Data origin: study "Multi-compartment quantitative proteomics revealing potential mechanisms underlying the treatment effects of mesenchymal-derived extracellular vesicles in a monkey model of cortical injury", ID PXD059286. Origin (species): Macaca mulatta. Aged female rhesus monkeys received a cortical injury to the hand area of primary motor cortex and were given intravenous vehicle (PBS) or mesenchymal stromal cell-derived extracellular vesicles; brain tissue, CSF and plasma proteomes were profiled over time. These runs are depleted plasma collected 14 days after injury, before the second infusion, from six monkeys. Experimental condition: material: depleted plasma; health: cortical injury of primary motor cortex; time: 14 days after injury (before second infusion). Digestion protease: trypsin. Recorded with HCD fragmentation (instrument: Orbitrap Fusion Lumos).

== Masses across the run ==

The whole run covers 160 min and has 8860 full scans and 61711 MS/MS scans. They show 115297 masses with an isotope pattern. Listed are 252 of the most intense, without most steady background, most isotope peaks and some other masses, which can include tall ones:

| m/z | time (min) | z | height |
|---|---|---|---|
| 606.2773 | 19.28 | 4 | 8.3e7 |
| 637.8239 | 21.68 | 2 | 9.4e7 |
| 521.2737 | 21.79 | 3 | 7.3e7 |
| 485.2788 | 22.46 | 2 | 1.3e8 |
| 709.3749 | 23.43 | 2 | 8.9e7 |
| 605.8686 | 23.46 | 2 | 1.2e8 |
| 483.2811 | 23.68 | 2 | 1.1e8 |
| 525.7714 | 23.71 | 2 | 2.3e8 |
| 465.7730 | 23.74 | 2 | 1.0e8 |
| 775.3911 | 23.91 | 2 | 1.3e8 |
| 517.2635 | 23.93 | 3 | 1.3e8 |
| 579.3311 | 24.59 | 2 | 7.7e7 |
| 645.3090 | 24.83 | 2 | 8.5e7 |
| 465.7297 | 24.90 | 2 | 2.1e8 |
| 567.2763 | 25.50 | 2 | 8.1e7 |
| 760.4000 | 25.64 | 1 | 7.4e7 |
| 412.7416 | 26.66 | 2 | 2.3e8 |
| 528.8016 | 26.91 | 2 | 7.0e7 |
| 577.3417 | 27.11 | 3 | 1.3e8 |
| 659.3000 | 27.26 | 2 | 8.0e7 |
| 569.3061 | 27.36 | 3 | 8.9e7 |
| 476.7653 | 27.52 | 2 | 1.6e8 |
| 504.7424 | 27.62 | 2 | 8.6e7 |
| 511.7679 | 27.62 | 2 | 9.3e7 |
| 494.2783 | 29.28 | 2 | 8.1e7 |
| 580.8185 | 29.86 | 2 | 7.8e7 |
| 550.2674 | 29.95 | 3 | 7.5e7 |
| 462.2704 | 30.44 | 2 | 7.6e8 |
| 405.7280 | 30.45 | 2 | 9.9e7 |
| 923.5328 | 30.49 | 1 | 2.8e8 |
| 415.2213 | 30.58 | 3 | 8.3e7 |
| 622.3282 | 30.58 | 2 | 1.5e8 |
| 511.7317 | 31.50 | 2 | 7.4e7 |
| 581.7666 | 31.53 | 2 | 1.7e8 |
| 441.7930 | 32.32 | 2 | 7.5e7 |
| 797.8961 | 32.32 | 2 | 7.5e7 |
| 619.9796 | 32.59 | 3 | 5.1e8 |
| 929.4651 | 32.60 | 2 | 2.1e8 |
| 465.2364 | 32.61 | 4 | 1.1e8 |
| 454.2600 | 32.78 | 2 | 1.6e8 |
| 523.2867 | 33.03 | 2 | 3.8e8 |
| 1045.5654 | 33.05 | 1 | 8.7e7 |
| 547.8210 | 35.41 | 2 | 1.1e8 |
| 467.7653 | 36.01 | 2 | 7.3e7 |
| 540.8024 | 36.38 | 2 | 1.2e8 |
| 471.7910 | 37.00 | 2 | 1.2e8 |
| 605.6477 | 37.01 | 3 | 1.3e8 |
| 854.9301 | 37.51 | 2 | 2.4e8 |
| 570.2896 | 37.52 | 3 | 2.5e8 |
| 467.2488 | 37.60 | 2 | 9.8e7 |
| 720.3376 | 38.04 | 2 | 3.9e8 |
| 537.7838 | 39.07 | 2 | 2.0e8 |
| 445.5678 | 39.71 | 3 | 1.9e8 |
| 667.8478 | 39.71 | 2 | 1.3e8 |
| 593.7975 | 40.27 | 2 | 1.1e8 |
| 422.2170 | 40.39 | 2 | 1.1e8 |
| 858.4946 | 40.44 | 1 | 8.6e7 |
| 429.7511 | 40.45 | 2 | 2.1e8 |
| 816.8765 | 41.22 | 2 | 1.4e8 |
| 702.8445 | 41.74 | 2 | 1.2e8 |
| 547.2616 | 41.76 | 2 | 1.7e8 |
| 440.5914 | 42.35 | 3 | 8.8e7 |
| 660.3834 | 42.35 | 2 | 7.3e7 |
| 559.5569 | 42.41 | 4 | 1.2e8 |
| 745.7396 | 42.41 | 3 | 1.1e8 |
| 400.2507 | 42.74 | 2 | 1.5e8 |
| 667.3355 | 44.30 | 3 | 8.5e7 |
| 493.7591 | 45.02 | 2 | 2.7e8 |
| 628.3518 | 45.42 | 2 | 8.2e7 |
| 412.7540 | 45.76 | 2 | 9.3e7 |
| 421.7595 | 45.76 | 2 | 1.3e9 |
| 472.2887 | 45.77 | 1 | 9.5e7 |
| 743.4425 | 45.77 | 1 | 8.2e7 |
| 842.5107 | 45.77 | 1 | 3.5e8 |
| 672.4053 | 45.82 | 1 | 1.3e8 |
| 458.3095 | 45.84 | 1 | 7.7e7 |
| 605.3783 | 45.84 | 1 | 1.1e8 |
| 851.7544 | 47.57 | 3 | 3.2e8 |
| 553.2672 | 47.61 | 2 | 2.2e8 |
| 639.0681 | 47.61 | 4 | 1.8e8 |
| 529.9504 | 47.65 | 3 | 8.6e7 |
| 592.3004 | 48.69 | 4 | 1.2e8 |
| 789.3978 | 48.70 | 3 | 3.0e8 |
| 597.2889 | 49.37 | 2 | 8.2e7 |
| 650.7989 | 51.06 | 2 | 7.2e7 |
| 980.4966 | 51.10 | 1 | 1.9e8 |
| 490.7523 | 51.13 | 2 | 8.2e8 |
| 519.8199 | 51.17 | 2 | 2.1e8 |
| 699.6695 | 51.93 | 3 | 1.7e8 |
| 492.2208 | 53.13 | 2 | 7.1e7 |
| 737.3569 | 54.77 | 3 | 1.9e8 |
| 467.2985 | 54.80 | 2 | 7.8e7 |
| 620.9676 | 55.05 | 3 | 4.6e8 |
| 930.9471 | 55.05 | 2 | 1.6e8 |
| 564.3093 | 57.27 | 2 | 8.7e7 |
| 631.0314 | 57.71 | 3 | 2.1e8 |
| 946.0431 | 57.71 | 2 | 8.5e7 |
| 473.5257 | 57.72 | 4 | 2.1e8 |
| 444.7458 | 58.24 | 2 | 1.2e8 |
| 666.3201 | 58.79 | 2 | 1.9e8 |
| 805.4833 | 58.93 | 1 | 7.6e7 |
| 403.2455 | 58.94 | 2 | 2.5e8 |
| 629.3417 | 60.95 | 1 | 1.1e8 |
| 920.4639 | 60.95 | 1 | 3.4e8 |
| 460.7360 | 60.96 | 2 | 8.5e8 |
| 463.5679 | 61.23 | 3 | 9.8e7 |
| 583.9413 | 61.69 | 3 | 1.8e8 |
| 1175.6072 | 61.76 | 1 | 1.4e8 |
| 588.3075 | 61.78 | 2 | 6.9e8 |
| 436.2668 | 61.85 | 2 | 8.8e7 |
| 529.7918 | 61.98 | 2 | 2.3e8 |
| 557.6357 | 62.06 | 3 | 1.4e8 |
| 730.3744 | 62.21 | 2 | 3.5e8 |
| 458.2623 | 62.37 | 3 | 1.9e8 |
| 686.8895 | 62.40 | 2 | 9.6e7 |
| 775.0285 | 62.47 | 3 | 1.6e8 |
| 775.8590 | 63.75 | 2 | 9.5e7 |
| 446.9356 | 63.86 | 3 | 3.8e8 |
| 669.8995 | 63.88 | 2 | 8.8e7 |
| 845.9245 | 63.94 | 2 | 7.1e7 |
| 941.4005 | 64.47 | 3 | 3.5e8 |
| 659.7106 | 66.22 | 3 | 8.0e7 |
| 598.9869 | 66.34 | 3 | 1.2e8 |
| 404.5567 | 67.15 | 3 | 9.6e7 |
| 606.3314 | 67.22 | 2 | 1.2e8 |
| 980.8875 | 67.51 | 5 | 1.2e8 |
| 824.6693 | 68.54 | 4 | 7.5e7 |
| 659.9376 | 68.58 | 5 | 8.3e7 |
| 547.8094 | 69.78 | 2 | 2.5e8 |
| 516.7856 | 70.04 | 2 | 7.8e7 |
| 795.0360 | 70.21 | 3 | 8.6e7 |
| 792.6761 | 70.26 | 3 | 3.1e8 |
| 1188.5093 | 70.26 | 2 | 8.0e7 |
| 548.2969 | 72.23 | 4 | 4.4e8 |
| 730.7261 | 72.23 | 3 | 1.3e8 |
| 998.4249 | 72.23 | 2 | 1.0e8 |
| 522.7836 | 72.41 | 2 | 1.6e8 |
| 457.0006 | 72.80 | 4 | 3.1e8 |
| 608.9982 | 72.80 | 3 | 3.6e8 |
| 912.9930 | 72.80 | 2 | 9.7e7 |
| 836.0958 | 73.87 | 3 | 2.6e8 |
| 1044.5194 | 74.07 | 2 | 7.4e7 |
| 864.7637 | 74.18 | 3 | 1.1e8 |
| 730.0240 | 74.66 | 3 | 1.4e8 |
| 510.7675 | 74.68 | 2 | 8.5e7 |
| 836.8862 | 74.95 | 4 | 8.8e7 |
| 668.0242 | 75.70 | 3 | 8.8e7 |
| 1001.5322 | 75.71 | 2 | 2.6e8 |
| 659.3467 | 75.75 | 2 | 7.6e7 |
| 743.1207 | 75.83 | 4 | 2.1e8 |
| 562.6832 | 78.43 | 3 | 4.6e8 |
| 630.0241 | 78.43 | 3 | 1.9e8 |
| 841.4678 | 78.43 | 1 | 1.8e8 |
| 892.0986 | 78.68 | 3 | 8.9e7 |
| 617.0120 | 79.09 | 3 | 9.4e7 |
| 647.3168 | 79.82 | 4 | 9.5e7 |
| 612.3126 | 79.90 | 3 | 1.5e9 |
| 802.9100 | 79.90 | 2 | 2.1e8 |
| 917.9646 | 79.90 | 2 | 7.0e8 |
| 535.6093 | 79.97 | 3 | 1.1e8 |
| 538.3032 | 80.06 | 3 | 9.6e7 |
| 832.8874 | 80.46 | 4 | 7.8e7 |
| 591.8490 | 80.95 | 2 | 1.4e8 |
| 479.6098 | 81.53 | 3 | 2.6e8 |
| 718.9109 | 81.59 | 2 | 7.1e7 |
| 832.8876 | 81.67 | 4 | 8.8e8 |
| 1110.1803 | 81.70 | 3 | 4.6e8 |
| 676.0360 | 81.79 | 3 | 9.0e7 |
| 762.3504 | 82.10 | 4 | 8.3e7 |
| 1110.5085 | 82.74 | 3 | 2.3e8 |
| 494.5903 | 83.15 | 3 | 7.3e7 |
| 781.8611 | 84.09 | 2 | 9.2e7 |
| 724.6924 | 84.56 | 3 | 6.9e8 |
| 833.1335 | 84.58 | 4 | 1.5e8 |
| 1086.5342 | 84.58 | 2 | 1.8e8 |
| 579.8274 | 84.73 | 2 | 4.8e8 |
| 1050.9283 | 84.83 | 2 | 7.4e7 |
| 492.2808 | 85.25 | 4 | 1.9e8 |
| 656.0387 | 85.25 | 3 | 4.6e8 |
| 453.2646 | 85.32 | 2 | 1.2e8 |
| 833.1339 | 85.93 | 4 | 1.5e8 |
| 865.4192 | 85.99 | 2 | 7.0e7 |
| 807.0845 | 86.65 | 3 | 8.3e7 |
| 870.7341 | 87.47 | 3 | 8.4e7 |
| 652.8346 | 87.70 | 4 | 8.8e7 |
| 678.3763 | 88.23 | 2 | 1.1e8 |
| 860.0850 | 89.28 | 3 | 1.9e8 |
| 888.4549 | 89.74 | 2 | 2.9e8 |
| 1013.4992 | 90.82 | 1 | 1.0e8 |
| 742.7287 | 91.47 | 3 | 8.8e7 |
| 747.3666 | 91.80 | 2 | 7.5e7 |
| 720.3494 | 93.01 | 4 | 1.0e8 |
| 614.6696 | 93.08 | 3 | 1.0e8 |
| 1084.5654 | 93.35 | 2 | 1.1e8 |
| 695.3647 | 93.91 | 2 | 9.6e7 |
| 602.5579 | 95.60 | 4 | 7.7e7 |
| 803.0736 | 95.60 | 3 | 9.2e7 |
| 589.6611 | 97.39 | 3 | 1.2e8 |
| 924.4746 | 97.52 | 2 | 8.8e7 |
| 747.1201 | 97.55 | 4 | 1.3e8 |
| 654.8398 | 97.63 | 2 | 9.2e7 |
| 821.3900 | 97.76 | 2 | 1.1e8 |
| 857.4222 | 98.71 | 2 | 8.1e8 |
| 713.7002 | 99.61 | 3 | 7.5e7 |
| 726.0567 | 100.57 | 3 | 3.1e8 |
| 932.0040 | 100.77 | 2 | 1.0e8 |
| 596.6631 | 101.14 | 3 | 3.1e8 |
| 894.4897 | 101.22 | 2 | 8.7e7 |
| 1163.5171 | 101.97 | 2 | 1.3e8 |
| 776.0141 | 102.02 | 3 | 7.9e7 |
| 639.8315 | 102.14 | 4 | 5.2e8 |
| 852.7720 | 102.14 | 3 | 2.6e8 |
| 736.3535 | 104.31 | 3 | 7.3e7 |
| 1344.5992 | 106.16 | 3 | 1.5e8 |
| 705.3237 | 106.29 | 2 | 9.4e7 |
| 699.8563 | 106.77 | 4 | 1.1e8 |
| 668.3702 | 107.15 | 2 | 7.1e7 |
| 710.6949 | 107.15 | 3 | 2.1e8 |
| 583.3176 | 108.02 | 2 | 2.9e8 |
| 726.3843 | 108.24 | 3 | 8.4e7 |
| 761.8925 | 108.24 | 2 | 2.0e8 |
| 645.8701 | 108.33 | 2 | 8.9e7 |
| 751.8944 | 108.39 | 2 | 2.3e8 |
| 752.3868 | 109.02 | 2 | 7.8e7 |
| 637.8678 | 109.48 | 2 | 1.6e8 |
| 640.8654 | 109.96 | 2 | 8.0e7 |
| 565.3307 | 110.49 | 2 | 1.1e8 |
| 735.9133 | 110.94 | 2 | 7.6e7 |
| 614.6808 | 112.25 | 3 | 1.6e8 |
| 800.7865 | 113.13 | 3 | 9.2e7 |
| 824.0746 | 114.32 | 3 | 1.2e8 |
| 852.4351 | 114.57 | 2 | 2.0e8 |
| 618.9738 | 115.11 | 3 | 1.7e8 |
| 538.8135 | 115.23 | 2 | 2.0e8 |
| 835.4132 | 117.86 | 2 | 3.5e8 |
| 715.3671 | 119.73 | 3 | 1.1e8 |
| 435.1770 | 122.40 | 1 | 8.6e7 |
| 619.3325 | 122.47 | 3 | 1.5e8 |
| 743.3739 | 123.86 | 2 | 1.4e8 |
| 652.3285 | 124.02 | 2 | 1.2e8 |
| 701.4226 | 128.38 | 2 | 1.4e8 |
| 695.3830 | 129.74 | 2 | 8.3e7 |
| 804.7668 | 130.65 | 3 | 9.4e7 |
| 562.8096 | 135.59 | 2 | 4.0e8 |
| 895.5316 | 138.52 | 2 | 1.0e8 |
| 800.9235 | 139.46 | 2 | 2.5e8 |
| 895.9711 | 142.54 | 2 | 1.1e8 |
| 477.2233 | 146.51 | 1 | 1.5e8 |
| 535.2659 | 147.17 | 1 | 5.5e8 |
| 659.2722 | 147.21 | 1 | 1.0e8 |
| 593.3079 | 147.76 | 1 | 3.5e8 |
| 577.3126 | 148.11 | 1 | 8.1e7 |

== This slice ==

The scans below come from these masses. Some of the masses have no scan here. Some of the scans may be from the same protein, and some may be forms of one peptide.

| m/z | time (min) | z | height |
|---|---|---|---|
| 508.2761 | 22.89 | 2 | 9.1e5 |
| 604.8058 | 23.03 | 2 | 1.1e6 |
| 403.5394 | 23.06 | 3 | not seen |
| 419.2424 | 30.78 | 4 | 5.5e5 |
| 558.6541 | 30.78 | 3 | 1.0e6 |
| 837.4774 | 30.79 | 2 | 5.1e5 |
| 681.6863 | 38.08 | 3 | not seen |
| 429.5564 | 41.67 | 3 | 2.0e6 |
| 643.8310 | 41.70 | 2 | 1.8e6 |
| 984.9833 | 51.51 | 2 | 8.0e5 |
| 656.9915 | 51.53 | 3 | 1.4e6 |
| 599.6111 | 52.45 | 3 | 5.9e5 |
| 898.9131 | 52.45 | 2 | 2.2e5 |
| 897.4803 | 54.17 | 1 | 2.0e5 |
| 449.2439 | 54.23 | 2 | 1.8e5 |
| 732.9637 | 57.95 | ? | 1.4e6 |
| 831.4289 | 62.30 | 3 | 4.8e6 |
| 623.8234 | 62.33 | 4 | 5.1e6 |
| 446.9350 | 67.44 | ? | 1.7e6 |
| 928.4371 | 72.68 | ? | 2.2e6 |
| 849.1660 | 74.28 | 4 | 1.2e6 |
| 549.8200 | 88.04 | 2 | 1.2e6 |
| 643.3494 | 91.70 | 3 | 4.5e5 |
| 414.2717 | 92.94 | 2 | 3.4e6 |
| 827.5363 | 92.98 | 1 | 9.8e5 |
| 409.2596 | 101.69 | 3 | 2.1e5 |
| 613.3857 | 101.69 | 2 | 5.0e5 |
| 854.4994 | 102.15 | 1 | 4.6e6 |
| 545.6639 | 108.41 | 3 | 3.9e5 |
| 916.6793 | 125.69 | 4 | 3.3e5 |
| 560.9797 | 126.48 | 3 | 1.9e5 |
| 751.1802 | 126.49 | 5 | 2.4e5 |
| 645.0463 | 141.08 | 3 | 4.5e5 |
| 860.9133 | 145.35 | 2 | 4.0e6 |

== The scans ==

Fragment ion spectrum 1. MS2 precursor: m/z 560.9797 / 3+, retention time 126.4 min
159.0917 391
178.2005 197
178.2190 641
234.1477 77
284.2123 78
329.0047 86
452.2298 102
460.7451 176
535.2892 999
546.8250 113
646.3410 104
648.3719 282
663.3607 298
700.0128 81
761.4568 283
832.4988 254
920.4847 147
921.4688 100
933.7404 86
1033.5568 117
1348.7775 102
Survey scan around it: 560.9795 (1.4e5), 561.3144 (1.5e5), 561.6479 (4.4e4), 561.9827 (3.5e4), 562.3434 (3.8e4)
Top candidate: QHQLGVWALLPGSFK, 0.90
Assigned peaks: 159.0917 = W immonium; 452.2298 = b8-NH3^2; 460.7451 = b8^2; 535.2892 = y5; 646.3410 = b6-NH3; 648.3719 = y6; 663.3607 = b6; 761.4568 = y7; 832.4988 = y8; 920.4847 = b8; 1033.5568 = b9

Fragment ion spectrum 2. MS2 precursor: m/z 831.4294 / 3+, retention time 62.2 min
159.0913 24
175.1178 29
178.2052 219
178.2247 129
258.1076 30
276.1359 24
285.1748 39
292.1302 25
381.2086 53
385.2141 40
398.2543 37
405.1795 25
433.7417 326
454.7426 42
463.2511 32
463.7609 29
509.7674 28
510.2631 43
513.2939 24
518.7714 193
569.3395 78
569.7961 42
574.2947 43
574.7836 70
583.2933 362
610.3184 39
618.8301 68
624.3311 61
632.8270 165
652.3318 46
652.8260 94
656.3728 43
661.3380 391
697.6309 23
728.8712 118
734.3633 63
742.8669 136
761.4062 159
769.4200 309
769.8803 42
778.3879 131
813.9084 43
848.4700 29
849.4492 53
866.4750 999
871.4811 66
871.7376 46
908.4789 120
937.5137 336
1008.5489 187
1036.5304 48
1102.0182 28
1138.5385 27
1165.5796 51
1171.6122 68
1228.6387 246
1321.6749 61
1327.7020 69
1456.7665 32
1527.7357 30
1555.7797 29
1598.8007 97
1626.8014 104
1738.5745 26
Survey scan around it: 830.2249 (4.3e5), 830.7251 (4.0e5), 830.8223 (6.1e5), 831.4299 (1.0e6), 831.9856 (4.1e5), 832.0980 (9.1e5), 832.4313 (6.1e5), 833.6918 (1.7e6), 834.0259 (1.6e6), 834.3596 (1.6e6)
Top candidate: QLRPEHFQEVGYAAPP[+15.9949]SPPLSR, 0.85 or LQRPEHFQEVGYAAPP[+15.9949]SPPLSR, 0.05
Assigned peaks, taking the likeliest candidate: 175.1178 = y1; 258.1076 = QE internal; 276.1359 = FQ internal; 285.1748 = y5^2; 292.1302 = GYA internal; 381.2086 = b6^2; 385.2141 = y7^2; 398.2543 = b3; 405.1795 = FQE internal; 433.7417 = y8^2; 454.7426 = b7^2; 509.7674 = b8-H2O^2; 510.2631 = b8-NH3^2; 518.7714 = b8^2; 569.3395 = y5; 574.2947 = b9-H2O^2; 574.7836 = b9-NH3^2; 583.2933 = b9^2; 632.8270 = b10^2; 652.3318 = b11-H2O^2; 652.8260 = b11-NH3^2; 656.3728 = y6; 661.3380 = b11^2; 728.8712 = y14^2; 734.3633 = b12-NH3^2; 742.8669 = b12^2; 761.4062 = b6; 769.4200 = y7; 769.8803 = b13-NH3^2; 778.3879 = b13^2; 813.9084 = b14^2; 848.4700 = y8-H2O; 849.4492 = y8-NH3; 866.4750 = y8; 908.4789 = b7; 937.5137 = y9; 1008.5489 = y10; 1036.5304 = b8; 1165.5796 = b9; 1171.6122 = y11; 1228.6387 = y12; 1321.6749 = b11; 1327.7020 = y13; 1555.7797 = b13; 1626.8014 = b14

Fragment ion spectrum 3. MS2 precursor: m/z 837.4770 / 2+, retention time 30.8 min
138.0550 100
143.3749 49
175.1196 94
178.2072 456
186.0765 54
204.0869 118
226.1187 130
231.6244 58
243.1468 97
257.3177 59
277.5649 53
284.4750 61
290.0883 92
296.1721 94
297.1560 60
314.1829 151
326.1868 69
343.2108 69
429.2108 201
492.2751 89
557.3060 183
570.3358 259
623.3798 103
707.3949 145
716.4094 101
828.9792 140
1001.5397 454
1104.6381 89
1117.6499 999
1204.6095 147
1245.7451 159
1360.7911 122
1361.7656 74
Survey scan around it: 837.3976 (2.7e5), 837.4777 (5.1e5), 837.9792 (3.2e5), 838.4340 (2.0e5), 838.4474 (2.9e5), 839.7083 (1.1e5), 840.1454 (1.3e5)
Top candidate: NKADKPLSIHPQGIR, 0.99
Assigned peaks: 175.1196 = y1; 226.1187 = b2-NH3; 243.1468 = b2; 296.1721 = b3-H2O; 297.1560 = b3-NH3; 314.1829 = b3; 429.2108 = b4; 557.3060 = b5; 570.3358 = y5; 623.3798 = y11^2; 707.3949 = y6; 716.4094 = y13^2; 1117.6499 = y10; 1245.7451 = y11

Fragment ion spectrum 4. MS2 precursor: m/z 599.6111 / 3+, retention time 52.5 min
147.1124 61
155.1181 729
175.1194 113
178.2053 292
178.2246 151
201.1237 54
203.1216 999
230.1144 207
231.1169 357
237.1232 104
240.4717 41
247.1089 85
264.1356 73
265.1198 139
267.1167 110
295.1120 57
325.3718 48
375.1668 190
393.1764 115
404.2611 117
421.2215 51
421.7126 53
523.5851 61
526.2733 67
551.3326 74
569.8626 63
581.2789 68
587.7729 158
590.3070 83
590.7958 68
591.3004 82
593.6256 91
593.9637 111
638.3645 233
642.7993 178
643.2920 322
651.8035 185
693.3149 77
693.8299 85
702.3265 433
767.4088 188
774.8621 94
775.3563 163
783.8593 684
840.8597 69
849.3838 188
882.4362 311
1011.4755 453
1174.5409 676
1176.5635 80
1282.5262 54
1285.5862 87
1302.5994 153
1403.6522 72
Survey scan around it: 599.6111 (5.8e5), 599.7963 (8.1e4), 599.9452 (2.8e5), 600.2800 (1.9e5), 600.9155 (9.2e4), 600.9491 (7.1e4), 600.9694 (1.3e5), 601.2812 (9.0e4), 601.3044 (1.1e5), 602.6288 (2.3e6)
Top candidate: VMYTQYEDESFTKR, 0.99
Assigned peaks: 175.1194 = y1; 203.1216 = a2; 230.1144 = TQ internal; 231.1169 = b2; 237.1232 = YT-CO internal; 247.1089 = YT-H2O internal; 265.1198 = YT internal; 267.1167 = MY-CO internal; 295.1120 = MY internal; 375.1668 = YTQ-H2O internal; 393.1764 = YTQ internal; 404.2611 = y3; 551.3326 = y4; 587.7729 = y9^2; 638.3645 = y5; 642.7993 = y10-H2O^2; 643.2920 = y10-NH3^2; 651.8035 = y10^2; 693.3149 = y11-H2O^2; 702.3265 = y11^2; 767.4088 = y6; 774.8621 = y12-H2O^2; 783.8593 = y12^2; 840.8597 = y13-NH3^2; 849.3838 = y13^2; 882.4362 = y7; 1011.4755 = y8; 1174.5409 = y9; 1285.5862 = y10-NH3; 1302.5994 = y10; 1403.6522 = y11

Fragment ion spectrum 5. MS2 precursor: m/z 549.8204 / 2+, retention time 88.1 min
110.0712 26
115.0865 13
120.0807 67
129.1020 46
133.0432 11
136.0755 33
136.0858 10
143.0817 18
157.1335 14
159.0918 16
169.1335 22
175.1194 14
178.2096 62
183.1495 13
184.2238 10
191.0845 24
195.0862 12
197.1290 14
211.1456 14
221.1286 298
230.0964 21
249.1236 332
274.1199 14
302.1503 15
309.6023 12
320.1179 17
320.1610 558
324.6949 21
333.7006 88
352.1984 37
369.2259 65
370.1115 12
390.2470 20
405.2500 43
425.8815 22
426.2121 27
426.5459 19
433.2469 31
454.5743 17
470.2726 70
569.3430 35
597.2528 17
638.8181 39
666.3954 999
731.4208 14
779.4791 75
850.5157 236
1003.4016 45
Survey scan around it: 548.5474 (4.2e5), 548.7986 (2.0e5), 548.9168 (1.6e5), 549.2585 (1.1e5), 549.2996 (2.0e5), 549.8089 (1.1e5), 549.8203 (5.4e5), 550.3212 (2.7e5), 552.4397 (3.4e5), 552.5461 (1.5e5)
Top candidate: TFALPVTPPR, 0.99
Assigned peaks: 120.0807 = F immonium; 169.1335 = PV-CO internal; 175.1194 = y1; 183.1495 = LP-CO internal; 197.1290 = PV internal; 211.1456 = LP internal; 221.1286 = a2; 249.1236 = b2; 302.1503 = b3-H2O; 320.1610 = b3; 324.6949 = y6-H2O^2; 333.7006 = y6^2; 352.1984 = y3-NH3; 369.2259 = y3; 390.2470 = y7^2; 405.2500 = a4; 433.2469 = b4; 470.2726 = y4; 569.3430 = y5; 666.3954 = y6; 779.4791 = y7; 850.5157 = y8

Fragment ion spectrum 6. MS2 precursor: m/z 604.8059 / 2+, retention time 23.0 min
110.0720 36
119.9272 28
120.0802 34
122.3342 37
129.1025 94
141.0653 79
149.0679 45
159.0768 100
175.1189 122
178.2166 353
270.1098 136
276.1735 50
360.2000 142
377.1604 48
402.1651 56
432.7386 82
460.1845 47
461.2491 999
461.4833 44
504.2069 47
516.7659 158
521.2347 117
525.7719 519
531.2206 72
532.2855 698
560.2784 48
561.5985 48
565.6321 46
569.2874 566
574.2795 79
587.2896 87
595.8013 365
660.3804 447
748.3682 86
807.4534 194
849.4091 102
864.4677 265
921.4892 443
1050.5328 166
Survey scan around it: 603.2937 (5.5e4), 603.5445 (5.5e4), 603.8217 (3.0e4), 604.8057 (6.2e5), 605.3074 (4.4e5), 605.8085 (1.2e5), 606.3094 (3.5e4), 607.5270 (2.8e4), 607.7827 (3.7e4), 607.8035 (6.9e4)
Top candidate: ASEGGFKATGQR, 0.99
Assigned peaks: 120.0802 = F immonium; 141.0653 = b2-H2O; 159.0768 = b2; 175.1189 = y1; 270.1098 = b3-H2O; 276.1735 = FK internal; 360.2000 = y3; 402.1651 = b5; 432.7386 = y8^2; 461.2491 = y4; 516.7659 = y10-H2O^2; 525.7719 = y10^2; 531.2206 = b6-H2O; 532.2855 = y5; 560.2784 = y11-H2O^2; 569.2874 = y11^2; 595.8013 = p-H2O^2; 660.3804 = y6; 748.3682 = b8; 807.4534 = y7; 849.4091 = b9; 864.4677 = y8; 921.4892 = y9; 1050.5328 = y10

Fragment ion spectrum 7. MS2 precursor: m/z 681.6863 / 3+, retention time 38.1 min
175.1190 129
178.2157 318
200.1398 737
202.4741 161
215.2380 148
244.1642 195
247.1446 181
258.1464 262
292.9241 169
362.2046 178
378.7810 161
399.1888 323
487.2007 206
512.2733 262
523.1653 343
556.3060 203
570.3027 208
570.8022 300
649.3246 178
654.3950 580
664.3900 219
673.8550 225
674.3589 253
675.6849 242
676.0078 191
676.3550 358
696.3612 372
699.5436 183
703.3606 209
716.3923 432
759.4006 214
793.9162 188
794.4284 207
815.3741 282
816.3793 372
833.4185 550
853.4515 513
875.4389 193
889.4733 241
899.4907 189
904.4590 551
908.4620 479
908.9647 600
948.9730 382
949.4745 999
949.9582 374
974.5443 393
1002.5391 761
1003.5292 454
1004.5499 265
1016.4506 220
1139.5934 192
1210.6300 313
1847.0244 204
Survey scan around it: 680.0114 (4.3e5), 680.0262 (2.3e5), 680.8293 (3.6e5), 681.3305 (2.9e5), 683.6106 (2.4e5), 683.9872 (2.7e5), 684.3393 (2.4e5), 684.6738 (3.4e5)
Top candidate: NLASRPYSLHAHGLSYEK, 0.90
Assigned peaks: 200.1398 = a2; 258.1464 = y2-H2O; 570.3027 = b10^2; 674.3589 = b12^2; 675.6849 = p-H2O^3; 676.0078 = p-NH3^3; 696.3612 = y6; 759.4006 = b14^2; 793.9162 = b15-H2O^2; 816.3793 = y7-NH3; 833.4185 = y7; 875.4389 = b16-H2O^2; 904.4590 = y8; 908.4620 = y16^2; 908.9647 = y16^2 isotope; 948.9730 = b17^2; 974.5443 = a9; 1002.5391 = b9; 1139.5934 = b10; 1210.6300 = b11

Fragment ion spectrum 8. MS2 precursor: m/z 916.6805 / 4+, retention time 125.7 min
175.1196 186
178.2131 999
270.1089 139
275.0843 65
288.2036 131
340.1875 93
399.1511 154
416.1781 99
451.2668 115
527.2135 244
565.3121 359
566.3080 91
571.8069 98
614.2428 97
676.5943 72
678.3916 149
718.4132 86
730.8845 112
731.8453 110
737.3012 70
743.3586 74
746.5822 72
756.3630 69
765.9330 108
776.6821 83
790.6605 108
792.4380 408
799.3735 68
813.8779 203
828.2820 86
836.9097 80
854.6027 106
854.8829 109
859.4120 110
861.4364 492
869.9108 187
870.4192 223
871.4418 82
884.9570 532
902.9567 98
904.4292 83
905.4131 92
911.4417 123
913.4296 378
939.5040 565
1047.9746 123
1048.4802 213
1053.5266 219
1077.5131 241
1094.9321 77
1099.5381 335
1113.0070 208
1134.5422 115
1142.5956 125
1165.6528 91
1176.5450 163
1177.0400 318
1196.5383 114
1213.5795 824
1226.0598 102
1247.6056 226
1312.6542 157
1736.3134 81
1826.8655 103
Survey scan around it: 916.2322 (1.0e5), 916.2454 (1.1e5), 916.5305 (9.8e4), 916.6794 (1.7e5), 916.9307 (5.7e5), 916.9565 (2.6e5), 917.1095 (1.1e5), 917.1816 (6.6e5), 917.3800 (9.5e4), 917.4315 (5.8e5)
Top candidate: RKFWQDPALC[+57.0215]C[+57.0215]YLSPGDEQVNC[+57.0215]FNINYLR, 0.99
Assigned peaks: 175.1196 = y1; 270.1089 = PGD internal; 288.2036 = y2; 399.1511 = PGDE internal; 451.2668 = y3; 527.2135 = PGDEQ internal; 565.3121 = y4; 571.8069 = b9^2; 678.3916 = y5; 731.8453 = b11^2; 792.4380 = y6; 861.4364 = b6; 869.9108 = b13^2; 870.4192 = b13^2 isotope; 904.4292 = b14-H2O^2; 913.4296 = b14^2; 939.5040 = y7; 1047.9746 = b17^2; 1048.4802 = b17^2 isotope; 1099.5381 = y8; 1142.5956 = b9; 1176.5450 = b19^2; 1177.0400 = b19^2 isotope; 1196.5383 = y9-NH3; 1213.5795 = y9; 1226.0598 = b20^2; 1312.6542 = y10; 1736.3134 = b28-H2O^2

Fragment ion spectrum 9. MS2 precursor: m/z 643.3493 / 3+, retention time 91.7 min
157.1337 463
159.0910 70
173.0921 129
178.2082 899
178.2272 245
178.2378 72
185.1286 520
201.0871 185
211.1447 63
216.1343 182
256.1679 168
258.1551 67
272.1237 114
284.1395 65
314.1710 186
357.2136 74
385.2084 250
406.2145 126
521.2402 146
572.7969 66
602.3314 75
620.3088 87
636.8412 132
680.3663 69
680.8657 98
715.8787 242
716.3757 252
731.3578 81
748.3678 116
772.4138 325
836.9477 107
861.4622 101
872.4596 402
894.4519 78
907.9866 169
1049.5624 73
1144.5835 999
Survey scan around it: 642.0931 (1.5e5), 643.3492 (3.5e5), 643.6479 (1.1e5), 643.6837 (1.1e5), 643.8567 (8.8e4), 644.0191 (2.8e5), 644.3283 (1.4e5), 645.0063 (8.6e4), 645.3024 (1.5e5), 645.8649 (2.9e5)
Top candidate: LAAELASKPWIQVDMQK, 0.99
Assigned peaks: 157.1337 = a2; 159.0910 = W immonium; 173.0921 = AE-CO internal; 185.1286 = b2; 201.0871 = AE internal; 216.1343 = SK internal; 256.1679 = b3; 272.1237 = AAE internal; 284.1395 = PW internal; 314.1710 = AEL internal; 357.2136 = a4; 385.2084 = b4; 406.2145 = y3; 521.2402 = y4; 572.7969 = y9^2; 620.3088 = y5; 636.8412 = y10^2; 680.3663 = y11^2; 680.8657 = y11^2 isotope; 715.8787 = y12^2; 716.3757 = y12^2 isotope; 748.3678 = y6; 772.4138 = y13^2; 836.9477 = y14^2; 861.4622 = y7; 872.4596 = y15^2; 907.9866 = y16^2; 1144.5835 = y9

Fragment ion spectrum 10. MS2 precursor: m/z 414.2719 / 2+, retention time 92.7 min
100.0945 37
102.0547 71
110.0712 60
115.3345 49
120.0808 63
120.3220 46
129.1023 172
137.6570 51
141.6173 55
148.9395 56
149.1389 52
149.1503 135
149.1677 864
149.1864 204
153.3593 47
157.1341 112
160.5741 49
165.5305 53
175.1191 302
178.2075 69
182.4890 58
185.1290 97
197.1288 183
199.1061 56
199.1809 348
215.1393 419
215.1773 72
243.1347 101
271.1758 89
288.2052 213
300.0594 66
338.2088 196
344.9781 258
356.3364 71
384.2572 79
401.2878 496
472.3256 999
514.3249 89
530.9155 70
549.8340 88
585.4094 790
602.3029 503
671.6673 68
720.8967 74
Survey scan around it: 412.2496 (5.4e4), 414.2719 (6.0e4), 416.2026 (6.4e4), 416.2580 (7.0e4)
Top candidate: ELLALIR, 0.99
Assigned peaks: 102.0547 = a1; 157.1341 = LA-CO internal; 175.1191 = y1; 185.1290 = LA internal; 215.1393 = a2; 243.1347 = b2; 271.1758 = y2-NH3; 288.2052 = y2; 338.2088 = b3-H2O; 384.2572 = y3-NH3; 401.2878 = y3; 472.3256 = y4; 585.4094 = y5

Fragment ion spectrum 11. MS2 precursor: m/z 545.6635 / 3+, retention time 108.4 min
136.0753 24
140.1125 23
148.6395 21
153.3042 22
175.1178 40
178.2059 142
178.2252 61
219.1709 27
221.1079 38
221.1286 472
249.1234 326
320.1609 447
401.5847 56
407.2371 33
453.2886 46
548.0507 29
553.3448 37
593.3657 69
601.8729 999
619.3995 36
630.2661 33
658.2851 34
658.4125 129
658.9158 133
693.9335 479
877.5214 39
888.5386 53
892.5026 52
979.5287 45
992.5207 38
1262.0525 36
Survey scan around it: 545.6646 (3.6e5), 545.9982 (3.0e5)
Relative to scan 5, the neutral mass is about 536.34 Da heavier. Shared peaks include scan 5's b2, b3 and y1. Shifted by that mass, divided by the ion's charge: that scan's y6^2 to 601.8729 (y11^2 here), y7^2 to 658.4125 (y12^2 here).
Top candidate: TFALPVTPPRLVAPR, 0.90
Assigned peaks: 175.1178 = y1; 221.1286 = a2; 249.1234 = b2; 320.1609 = b3; 453.2886 = y8^2; 553.3448 = y10^2; 601.8729 = y11^2; 658.4125 = y12^2; 658.9158 = y12^2 isotope; 693.9335 = y13^2; 888.5386 = y8-NH3

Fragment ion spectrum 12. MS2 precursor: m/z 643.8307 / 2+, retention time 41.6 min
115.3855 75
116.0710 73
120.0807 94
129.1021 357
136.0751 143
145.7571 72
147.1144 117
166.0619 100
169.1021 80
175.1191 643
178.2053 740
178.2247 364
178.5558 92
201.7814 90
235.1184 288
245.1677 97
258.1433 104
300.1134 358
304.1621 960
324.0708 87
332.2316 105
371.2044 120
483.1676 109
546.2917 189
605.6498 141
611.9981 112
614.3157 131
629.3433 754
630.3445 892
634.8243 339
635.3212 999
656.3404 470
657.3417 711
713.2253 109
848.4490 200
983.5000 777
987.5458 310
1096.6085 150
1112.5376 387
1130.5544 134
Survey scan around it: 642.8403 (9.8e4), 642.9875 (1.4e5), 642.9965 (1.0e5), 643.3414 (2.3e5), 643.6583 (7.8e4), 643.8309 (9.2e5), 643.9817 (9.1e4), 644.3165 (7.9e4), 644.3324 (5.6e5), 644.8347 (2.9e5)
Top candidate: KEEKHIMSER, 0.90
Assigned peaks: 175.1191 = y1; 258.1433 = b2; 304.1621 = y2; 634.8243 = p-H2O^2; 635.3212 = y5; 983.5000 = b8; 1112.5376 = b9

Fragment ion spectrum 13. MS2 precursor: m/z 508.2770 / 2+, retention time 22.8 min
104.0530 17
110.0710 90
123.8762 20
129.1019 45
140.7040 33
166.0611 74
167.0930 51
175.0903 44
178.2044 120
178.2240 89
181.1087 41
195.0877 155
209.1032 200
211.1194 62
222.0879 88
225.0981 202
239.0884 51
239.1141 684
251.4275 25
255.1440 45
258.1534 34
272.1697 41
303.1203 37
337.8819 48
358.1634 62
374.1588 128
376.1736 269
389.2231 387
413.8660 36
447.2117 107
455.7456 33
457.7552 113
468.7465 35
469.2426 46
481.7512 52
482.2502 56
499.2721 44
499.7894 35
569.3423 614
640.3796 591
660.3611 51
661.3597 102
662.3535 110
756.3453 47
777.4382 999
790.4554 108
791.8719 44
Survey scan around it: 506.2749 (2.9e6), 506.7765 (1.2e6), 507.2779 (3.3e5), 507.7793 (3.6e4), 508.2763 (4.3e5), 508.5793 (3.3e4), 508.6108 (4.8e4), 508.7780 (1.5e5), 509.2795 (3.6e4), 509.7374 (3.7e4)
Top candidate: THHAPLSPR, 0.99
Assigned peaks: 110.0710 = H immonium; 181.1087 = HA-CO internal; 209.1032 = HA internal; 211.1194 = a2; 239.1141 = b2; 255.1440 = y2-NH3; 272.1697 = y2; 358.1634 = b3-H2O; 376.1736 = b3; 389.2231 = y7^2; 447.2117 = b4; 457.7552 = y8^2; 499.2721 = p-H2O^2; 569.3423 = y5; 640.3796 = y6; 777.4382 = y7

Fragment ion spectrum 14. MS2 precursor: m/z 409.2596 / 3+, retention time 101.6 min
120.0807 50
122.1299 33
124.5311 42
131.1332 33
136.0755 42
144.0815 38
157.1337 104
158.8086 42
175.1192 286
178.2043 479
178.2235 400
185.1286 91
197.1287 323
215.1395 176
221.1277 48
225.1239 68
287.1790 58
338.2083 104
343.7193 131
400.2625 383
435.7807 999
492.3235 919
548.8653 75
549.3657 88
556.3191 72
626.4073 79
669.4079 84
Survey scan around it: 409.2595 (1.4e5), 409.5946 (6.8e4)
Top candidate: ELLALIRLER, 0.99
Assigned peaks: 157.1337 = LA-CO internal; 175.1192 = y1; 185.1286 = LA internal; 215.1395 = a2; 225.1239 = b2-H2O; 287.1790 = y4^2; 338.2083 = b3-H2O; 343.7193 = y5^2; 400.2625 = y6^2; 435.7807 = y7^2; 492.3235 = y8^2; 548.8653 = y9^2; 549.3657 = y9^2 isotope; 556.3191 = y4-NH3; 669.4079 = y5-NH3

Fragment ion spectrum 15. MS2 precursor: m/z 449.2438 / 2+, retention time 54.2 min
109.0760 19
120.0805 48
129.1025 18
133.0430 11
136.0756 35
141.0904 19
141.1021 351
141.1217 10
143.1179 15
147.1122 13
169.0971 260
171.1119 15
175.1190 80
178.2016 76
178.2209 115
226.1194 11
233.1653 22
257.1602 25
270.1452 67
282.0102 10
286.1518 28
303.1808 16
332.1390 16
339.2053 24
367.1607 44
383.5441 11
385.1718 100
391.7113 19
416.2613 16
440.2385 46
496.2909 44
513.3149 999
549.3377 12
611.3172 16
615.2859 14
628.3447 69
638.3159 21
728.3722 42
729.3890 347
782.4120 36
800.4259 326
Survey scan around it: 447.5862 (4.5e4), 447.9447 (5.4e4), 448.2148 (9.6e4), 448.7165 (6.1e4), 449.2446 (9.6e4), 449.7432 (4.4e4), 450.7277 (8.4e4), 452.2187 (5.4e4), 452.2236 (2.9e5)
Top candidate: PATDPLQR, 0.99
Assigned peaks: 141.1021 = a2; 169.0971 = b2; 175.1190 = y1; 257.1602 = y4^2; 270.1452 = b3; 286.1518 = y2-NH3; 303.1808 = y2; 339.2053 = PLQ internal; 367.1607 = b4-H2O; 385.1718 = b4; 391.7113 = y7-H2O^2; 416.2613 = y3; 440.2385 = p-H2O^2; 496.2909 = y4-NH3; 513.3149 = y4; 611.3172 = y5-NH3; 628.3447 = y5; 729.3890 = y6; 782.4120 = y7-H2O; 800.4259 = y7

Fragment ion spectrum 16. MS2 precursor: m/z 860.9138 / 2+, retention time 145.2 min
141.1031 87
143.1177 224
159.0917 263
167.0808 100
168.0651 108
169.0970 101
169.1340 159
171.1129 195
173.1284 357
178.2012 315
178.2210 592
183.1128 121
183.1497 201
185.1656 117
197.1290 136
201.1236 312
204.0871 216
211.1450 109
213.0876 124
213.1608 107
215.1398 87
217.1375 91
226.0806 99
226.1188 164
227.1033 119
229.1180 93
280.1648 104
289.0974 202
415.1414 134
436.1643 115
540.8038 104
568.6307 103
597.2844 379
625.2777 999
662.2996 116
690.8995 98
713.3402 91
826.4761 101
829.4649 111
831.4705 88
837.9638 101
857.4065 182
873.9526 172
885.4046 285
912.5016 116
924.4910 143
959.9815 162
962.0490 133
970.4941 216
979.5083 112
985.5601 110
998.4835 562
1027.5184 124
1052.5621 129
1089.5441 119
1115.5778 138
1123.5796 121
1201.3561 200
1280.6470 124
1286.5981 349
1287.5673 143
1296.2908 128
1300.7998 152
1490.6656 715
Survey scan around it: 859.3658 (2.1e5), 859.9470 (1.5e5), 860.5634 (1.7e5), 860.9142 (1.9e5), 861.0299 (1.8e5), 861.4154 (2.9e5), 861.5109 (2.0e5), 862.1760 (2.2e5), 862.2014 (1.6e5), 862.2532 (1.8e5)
Top candidate: C[+39.9949]RDPLPYIC[+57.0215]QFGIV, 0.40 or other, 0.60
Assigned peaks: 213.1608 = y2-H2O; 415.1414 = b3; 436.1643 = C[+57.0215]QF internal; 597.2844 = a5; 625.2777 = b5; 662.2996 = PYIC[+57.0215]Q internal; 857.4065 = a7; 885.4046 = b7; 970.4941 = a8; 998.4835 = b8; 1490.6656 = b12

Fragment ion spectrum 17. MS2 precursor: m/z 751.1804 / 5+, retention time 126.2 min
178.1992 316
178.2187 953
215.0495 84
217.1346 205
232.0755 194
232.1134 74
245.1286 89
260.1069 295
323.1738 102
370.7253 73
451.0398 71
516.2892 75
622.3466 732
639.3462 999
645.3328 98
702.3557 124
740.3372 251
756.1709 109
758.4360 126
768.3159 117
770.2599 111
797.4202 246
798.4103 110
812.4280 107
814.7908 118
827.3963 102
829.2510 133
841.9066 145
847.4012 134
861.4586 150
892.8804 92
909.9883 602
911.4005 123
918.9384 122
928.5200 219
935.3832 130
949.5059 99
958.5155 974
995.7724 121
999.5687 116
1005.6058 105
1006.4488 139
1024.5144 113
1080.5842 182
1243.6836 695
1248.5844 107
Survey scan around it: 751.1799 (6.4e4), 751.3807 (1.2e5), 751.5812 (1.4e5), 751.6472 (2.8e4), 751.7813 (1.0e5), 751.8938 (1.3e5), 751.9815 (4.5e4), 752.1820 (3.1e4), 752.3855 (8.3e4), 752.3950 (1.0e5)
Top candidate: AC[+57.0215]PSHQPDISSGLELPFPPGAPTLDNIKNIC[+57.0215]HLR, 0.90
Assigned peaks: 232.0755 = b2; 323.1738 = PPGA internal; 639.3462 = y17^3; 740.3372 = b14^2; 797.4202 = y13^2; 812.4280 = y6; 861.4586 = y15^2; 909.9883 = y16^2; 918.9384 = b17^2; 949.5059 = y17-H2O^2; 958.5155 = y17^2; 1006.4488 = b9; 1080.5842 = y19^2
Probably mixed in: VC[+57.0215]PFAGILENGAVR (2+, m/z 751.89): 260.1069 = b2; 516.2892 = y5; 645.3328 = y6; 928.5200 = y9; 999.5687 = y10; 1243.6836 = y12

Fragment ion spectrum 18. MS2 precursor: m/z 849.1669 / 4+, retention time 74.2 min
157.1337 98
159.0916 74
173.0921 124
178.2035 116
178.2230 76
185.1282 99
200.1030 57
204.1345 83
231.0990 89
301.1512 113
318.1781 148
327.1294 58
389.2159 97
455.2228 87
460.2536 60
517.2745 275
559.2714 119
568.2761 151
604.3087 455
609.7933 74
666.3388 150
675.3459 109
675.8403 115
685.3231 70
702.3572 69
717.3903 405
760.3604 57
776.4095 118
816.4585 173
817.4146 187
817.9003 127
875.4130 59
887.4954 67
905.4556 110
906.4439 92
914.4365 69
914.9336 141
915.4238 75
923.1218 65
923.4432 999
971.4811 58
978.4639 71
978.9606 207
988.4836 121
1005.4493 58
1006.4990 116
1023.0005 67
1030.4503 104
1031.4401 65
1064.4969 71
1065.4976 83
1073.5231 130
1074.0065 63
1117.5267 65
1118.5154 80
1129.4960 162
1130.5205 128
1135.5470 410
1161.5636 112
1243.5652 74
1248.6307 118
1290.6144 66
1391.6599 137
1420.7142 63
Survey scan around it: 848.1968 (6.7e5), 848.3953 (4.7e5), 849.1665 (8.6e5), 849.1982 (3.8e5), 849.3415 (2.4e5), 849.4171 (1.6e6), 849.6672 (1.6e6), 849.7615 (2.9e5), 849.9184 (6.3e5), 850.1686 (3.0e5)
Top candidate: IAYKNWETEITAQPDGGKTENC[+57.0215]AVLSGAANGK, 0.99
Assigned peaks: 157.1337 = a2; 159.0916 = W immonium; 173.0921 = TA internal; 185.1282 = b2; 200.1030 = AQ internal; 204.1345 = y2; 231.0990 = ET internal; 301.1512 = y3-NH3; 318.1781 = y3; 327.1294 = PDGG internal; 389.2159 = y4; 455.2228 = PDGGK internal; 460.2536 = y5; 517.2745 = y6; 559.2714 = b9-H2O^2; 568.2761 = b9^2; 604.3087 = y7; 666.3388 = b11-H2O^2; 675.3459 = b11^2; 717.3903 = y8; 776.4095 = b6; 816.4585 = y9; 887.4954 = y10; 905.4556 = b7; 914.4365 = y19-H2O^2; 914.9336 = y19-NH3^2; 923.4432 = y19^2; 978.4639 = y20-H2O^2; 978.9606 = y20-NH3^2; 988.4836 = b8-H2O; 1006.4990 = b8; 1023.0005 = y21^2; 1073.5231 = y22^2; 1117.5267 = b9-H2O; 1118.5154 = b9-NH3; 1135.5470 = b9; 1161.5636 = y12; 1248.6307 = b10; 1290.6144 = y13; 1391.6599 = y14; 1420.7142 = b12

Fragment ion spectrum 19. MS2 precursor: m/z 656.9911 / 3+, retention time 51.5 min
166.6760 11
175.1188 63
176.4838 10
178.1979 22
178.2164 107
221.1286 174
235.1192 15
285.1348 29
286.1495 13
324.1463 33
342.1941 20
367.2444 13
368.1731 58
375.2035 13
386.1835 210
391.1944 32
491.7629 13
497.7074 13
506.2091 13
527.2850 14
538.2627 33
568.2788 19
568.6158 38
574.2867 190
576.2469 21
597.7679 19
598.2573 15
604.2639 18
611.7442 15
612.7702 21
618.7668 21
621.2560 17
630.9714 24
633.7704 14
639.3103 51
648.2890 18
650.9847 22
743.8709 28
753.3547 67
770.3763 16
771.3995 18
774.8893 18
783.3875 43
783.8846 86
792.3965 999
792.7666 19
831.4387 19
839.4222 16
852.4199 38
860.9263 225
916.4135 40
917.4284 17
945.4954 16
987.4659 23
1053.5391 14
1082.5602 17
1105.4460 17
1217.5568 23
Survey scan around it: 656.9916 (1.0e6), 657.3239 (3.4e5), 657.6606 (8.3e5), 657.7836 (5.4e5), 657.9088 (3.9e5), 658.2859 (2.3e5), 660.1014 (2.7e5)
Top candidate: TFHPLRTEAYNTFSER, 0.99
Assigned peaks: 175.1188 = y1; 221.1286 = a2; 235.1192 = HP internal; 285.1348 = FH internal; 286.1495 = y2-H2O; 367.2444 = PLR internal; 368.1731 = b3-H2O; 386.1835 = b3; 391.1944 = y3; 491.7629 = b8^2; 527.2850 = b9^2; 538.2627 = y4; 574.2867 = y14^3; 639.3103 = y5; 650.9847 = p-H2O^3; 743.8709 = y12^2; 753.3547 = y6; 783.3875 = y13-H2O^2; 783.8846 = y13-NH3^2; 792.3965 = y13^2; 852.4199 = y14-NH3^2; 860.9263 = y14^2; 916.4135 = y7; 987.4659 = y8; 1053.5391 = b9; 1217.5568 = y10

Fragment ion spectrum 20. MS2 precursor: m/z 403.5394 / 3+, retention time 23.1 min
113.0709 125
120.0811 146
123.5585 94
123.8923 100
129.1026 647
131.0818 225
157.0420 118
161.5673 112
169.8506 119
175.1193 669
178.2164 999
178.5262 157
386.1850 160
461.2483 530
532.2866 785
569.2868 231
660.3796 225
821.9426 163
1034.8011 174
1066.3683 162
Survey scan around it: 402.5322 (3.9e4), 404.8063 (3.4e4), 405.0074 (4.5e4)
The same neutral mass as scan 6, at another charge and at about the same time. Recurring here: that scan's y1, y4, y5, y6 and y11^2.
Top candidate: ASEGGFKATGQR, 0.90
Assigned peaks: 120.0811 = F immonium; 131.0818 = a2; 175.1193 = y1; 461.2483 = y4; 532.2866 = y5; 569.2868 = y11^2; 660.3796 = y6

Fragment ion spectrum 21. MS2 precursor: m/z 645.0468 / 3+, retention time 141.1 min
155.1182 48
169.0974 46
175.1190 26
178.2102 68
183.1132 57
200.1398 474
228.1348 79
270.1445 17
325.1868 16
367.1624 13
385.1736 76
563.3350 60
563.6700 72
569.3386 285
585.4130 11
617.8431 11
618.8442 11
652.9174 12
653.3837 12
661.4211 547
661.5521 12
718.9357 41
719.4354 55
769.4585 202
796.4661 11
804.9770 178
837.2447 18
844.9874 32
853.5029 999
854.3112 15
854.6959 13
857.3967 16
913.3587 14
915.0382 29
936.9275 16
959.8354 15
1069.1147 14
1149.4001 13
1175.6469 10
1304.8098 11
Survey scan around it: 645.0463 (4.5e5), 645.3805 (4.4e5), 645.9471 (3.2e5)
Top candidate: NLPATDPLQRELLALIR, 0.90
Assigned peaks: 169.0974 = PA internal; 175.1190 = y1; 200.1398 = a2; 228.1348 = b2; 270.1445 = PAT internal; 325.1868 = b3; 385.1736 = PATD internal; 569.3386 = y15^3; 585.4130 = y5; 661.4211 = y11^2; 718.9357 = y12^2; 719.4354 = y12^2 isotope; 769.4585 = y13^2; 796.4661 = y14-NH3^2; 804.9770 = y14^2; 844.9874 = y15-NH3^2; 853.5029 = y15^2; 1304.8098 = y11-NH3

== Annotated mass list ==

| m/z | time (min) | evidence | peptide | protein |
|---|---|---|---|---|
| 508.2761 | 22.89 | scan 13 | THHAPLSPR | Coagulation factor V (G7MFA4) |
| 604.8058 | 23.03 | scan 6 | ASEGGFKATGQR | ECM1 |
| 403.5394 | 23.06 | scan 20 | ASEGGFKATGQR | ECM1 |
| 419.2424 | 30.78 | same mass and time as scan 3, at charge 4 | NKADKPLSIHPQGIR | Coagulation factor V (G7MFA4) |
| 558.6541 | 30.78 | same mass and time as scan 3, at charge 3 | NKADKPLSIHPQGIR | Coagulation factor V (G7MFA4) |
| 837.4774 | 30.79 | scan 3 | NKADKPLSIHPQGIR | Coagulation factor V (G7MFA4) |
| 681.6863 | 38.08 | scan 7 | NLASRPYSLHAHGLSYEK | Coagulation factor V (G7MFA4) |
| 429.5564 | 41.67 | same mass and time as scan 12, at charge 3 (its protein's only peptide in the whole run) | KEEKHIMSER | non-specific serine/threonine protein kinase (G7MQB5) (rests on one peptide) |
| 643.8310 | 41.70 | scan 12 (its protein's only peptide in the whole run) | KEEKHIMSER | non-specific serine/threonine protein kinase (G7MQB5) (rests on one peptide) |
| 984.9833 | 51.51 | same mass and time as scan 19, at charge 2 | TFHPLRTEAYNTFSER | Coagulation factor V (G7MFA4) |
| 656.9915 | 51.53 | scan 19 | TFHPLRTEAYNTFSER | Coagulation factor V (G7MFA4) |
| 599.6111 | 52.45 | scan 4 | VMYTQYEDESFTKR | Coagulation factor V (G7MFA4) |
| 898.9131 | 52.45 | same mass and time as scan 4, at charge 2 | VMYTQYEDESFTKR | Coagulation factor V (G7MFA4) |
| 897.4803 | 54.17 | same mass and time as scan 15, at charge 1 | PATDPLQR | ECM1 |
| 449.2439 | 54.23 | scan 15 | PATDPLQR | ECM1 |
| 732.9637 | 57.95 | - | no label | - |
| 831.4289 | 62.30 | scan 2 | QLRPEHFQEVGYAAPP[+15.9949]SPPLSR | ECM1 |
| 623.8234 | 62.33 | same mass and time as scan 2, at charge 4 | QLRPEHFQEVGYAAPP[+15.9949]SPPLSR | ECM1 |
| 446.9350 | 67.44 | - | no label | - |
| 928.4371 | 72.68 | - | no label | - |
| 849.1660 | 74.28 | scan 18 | IAYKNWETEITAQPDGGKTENC[+57.0215]AVLSGAANGK | CLEC3B |
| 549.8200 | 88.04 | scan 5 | TFALPVTPPR | ICAM3 |
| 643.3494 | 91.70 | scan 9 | LAAELASKPWIQVDMQK | Coagulation factor V (G7MFA4) |
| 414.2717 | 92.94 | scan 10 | ELLALIR | ECM1 |
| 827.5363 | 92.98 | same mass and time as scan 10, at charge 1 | ELLALIR | ECM1 |
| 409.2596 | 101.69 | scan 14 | ELLALIRLER | ECM1 |
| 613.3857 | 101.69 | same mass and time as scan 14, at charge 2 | ELLALIRLER | ECM1 |
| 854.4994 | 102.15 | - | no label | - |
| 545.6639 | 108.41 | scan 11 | TFALPVTPPRLVAPR | ICAM3 |
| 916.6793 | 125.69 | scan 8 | RKFWQDPALC[+57.0215]C[+57.0215]YLSPGDEQVNC[+57.0215]FNINYLR | ECM1 |
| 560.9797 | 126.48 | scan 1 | QHQLGVWALLPGSFK | Coagulation factor V (G7MFA4) |
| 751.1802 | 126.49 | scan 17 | AC[+57.0215]PSHQPDISSGLELPFPPGAPTLDNIKNIC[+57.0215]HLR | ECM1 |
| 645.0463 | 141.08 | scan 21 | NLPATDPLQRELLALIR | ECM1 |
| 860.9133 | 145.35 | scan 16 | C[+39.9949]RDPLPYIC[+57.0215]QFGIV (only a guess) | CLEC3B, if the peptide is right |

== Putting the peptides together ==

- Scans 1, 3, 4, 7, 9, 13 and 19: 7 peptides of Coagulation factor V (EGK_01948, G7MFA4). These scans cover residues 104-118, 394-407, 1026-1050, 1633-1650, 1827-1841 and 1924-1940 of its 2195 residues.
- Scans 2, 6, 8, 10, 14, 15, 17, 20 and 21: 8 peptides of Extracellular matrix protein 1 (ECM1, A0A5K1UPK1). These scans cover residues 20-53, 310-343, 351-370 and 504-532 of its 567 residues.
- Scans 5 and 11: 2 peptides of Intercellular adhesion molecule 3 (ICAM3, H9Z2L1). These scans cover residues 215-229 of its 541 residues.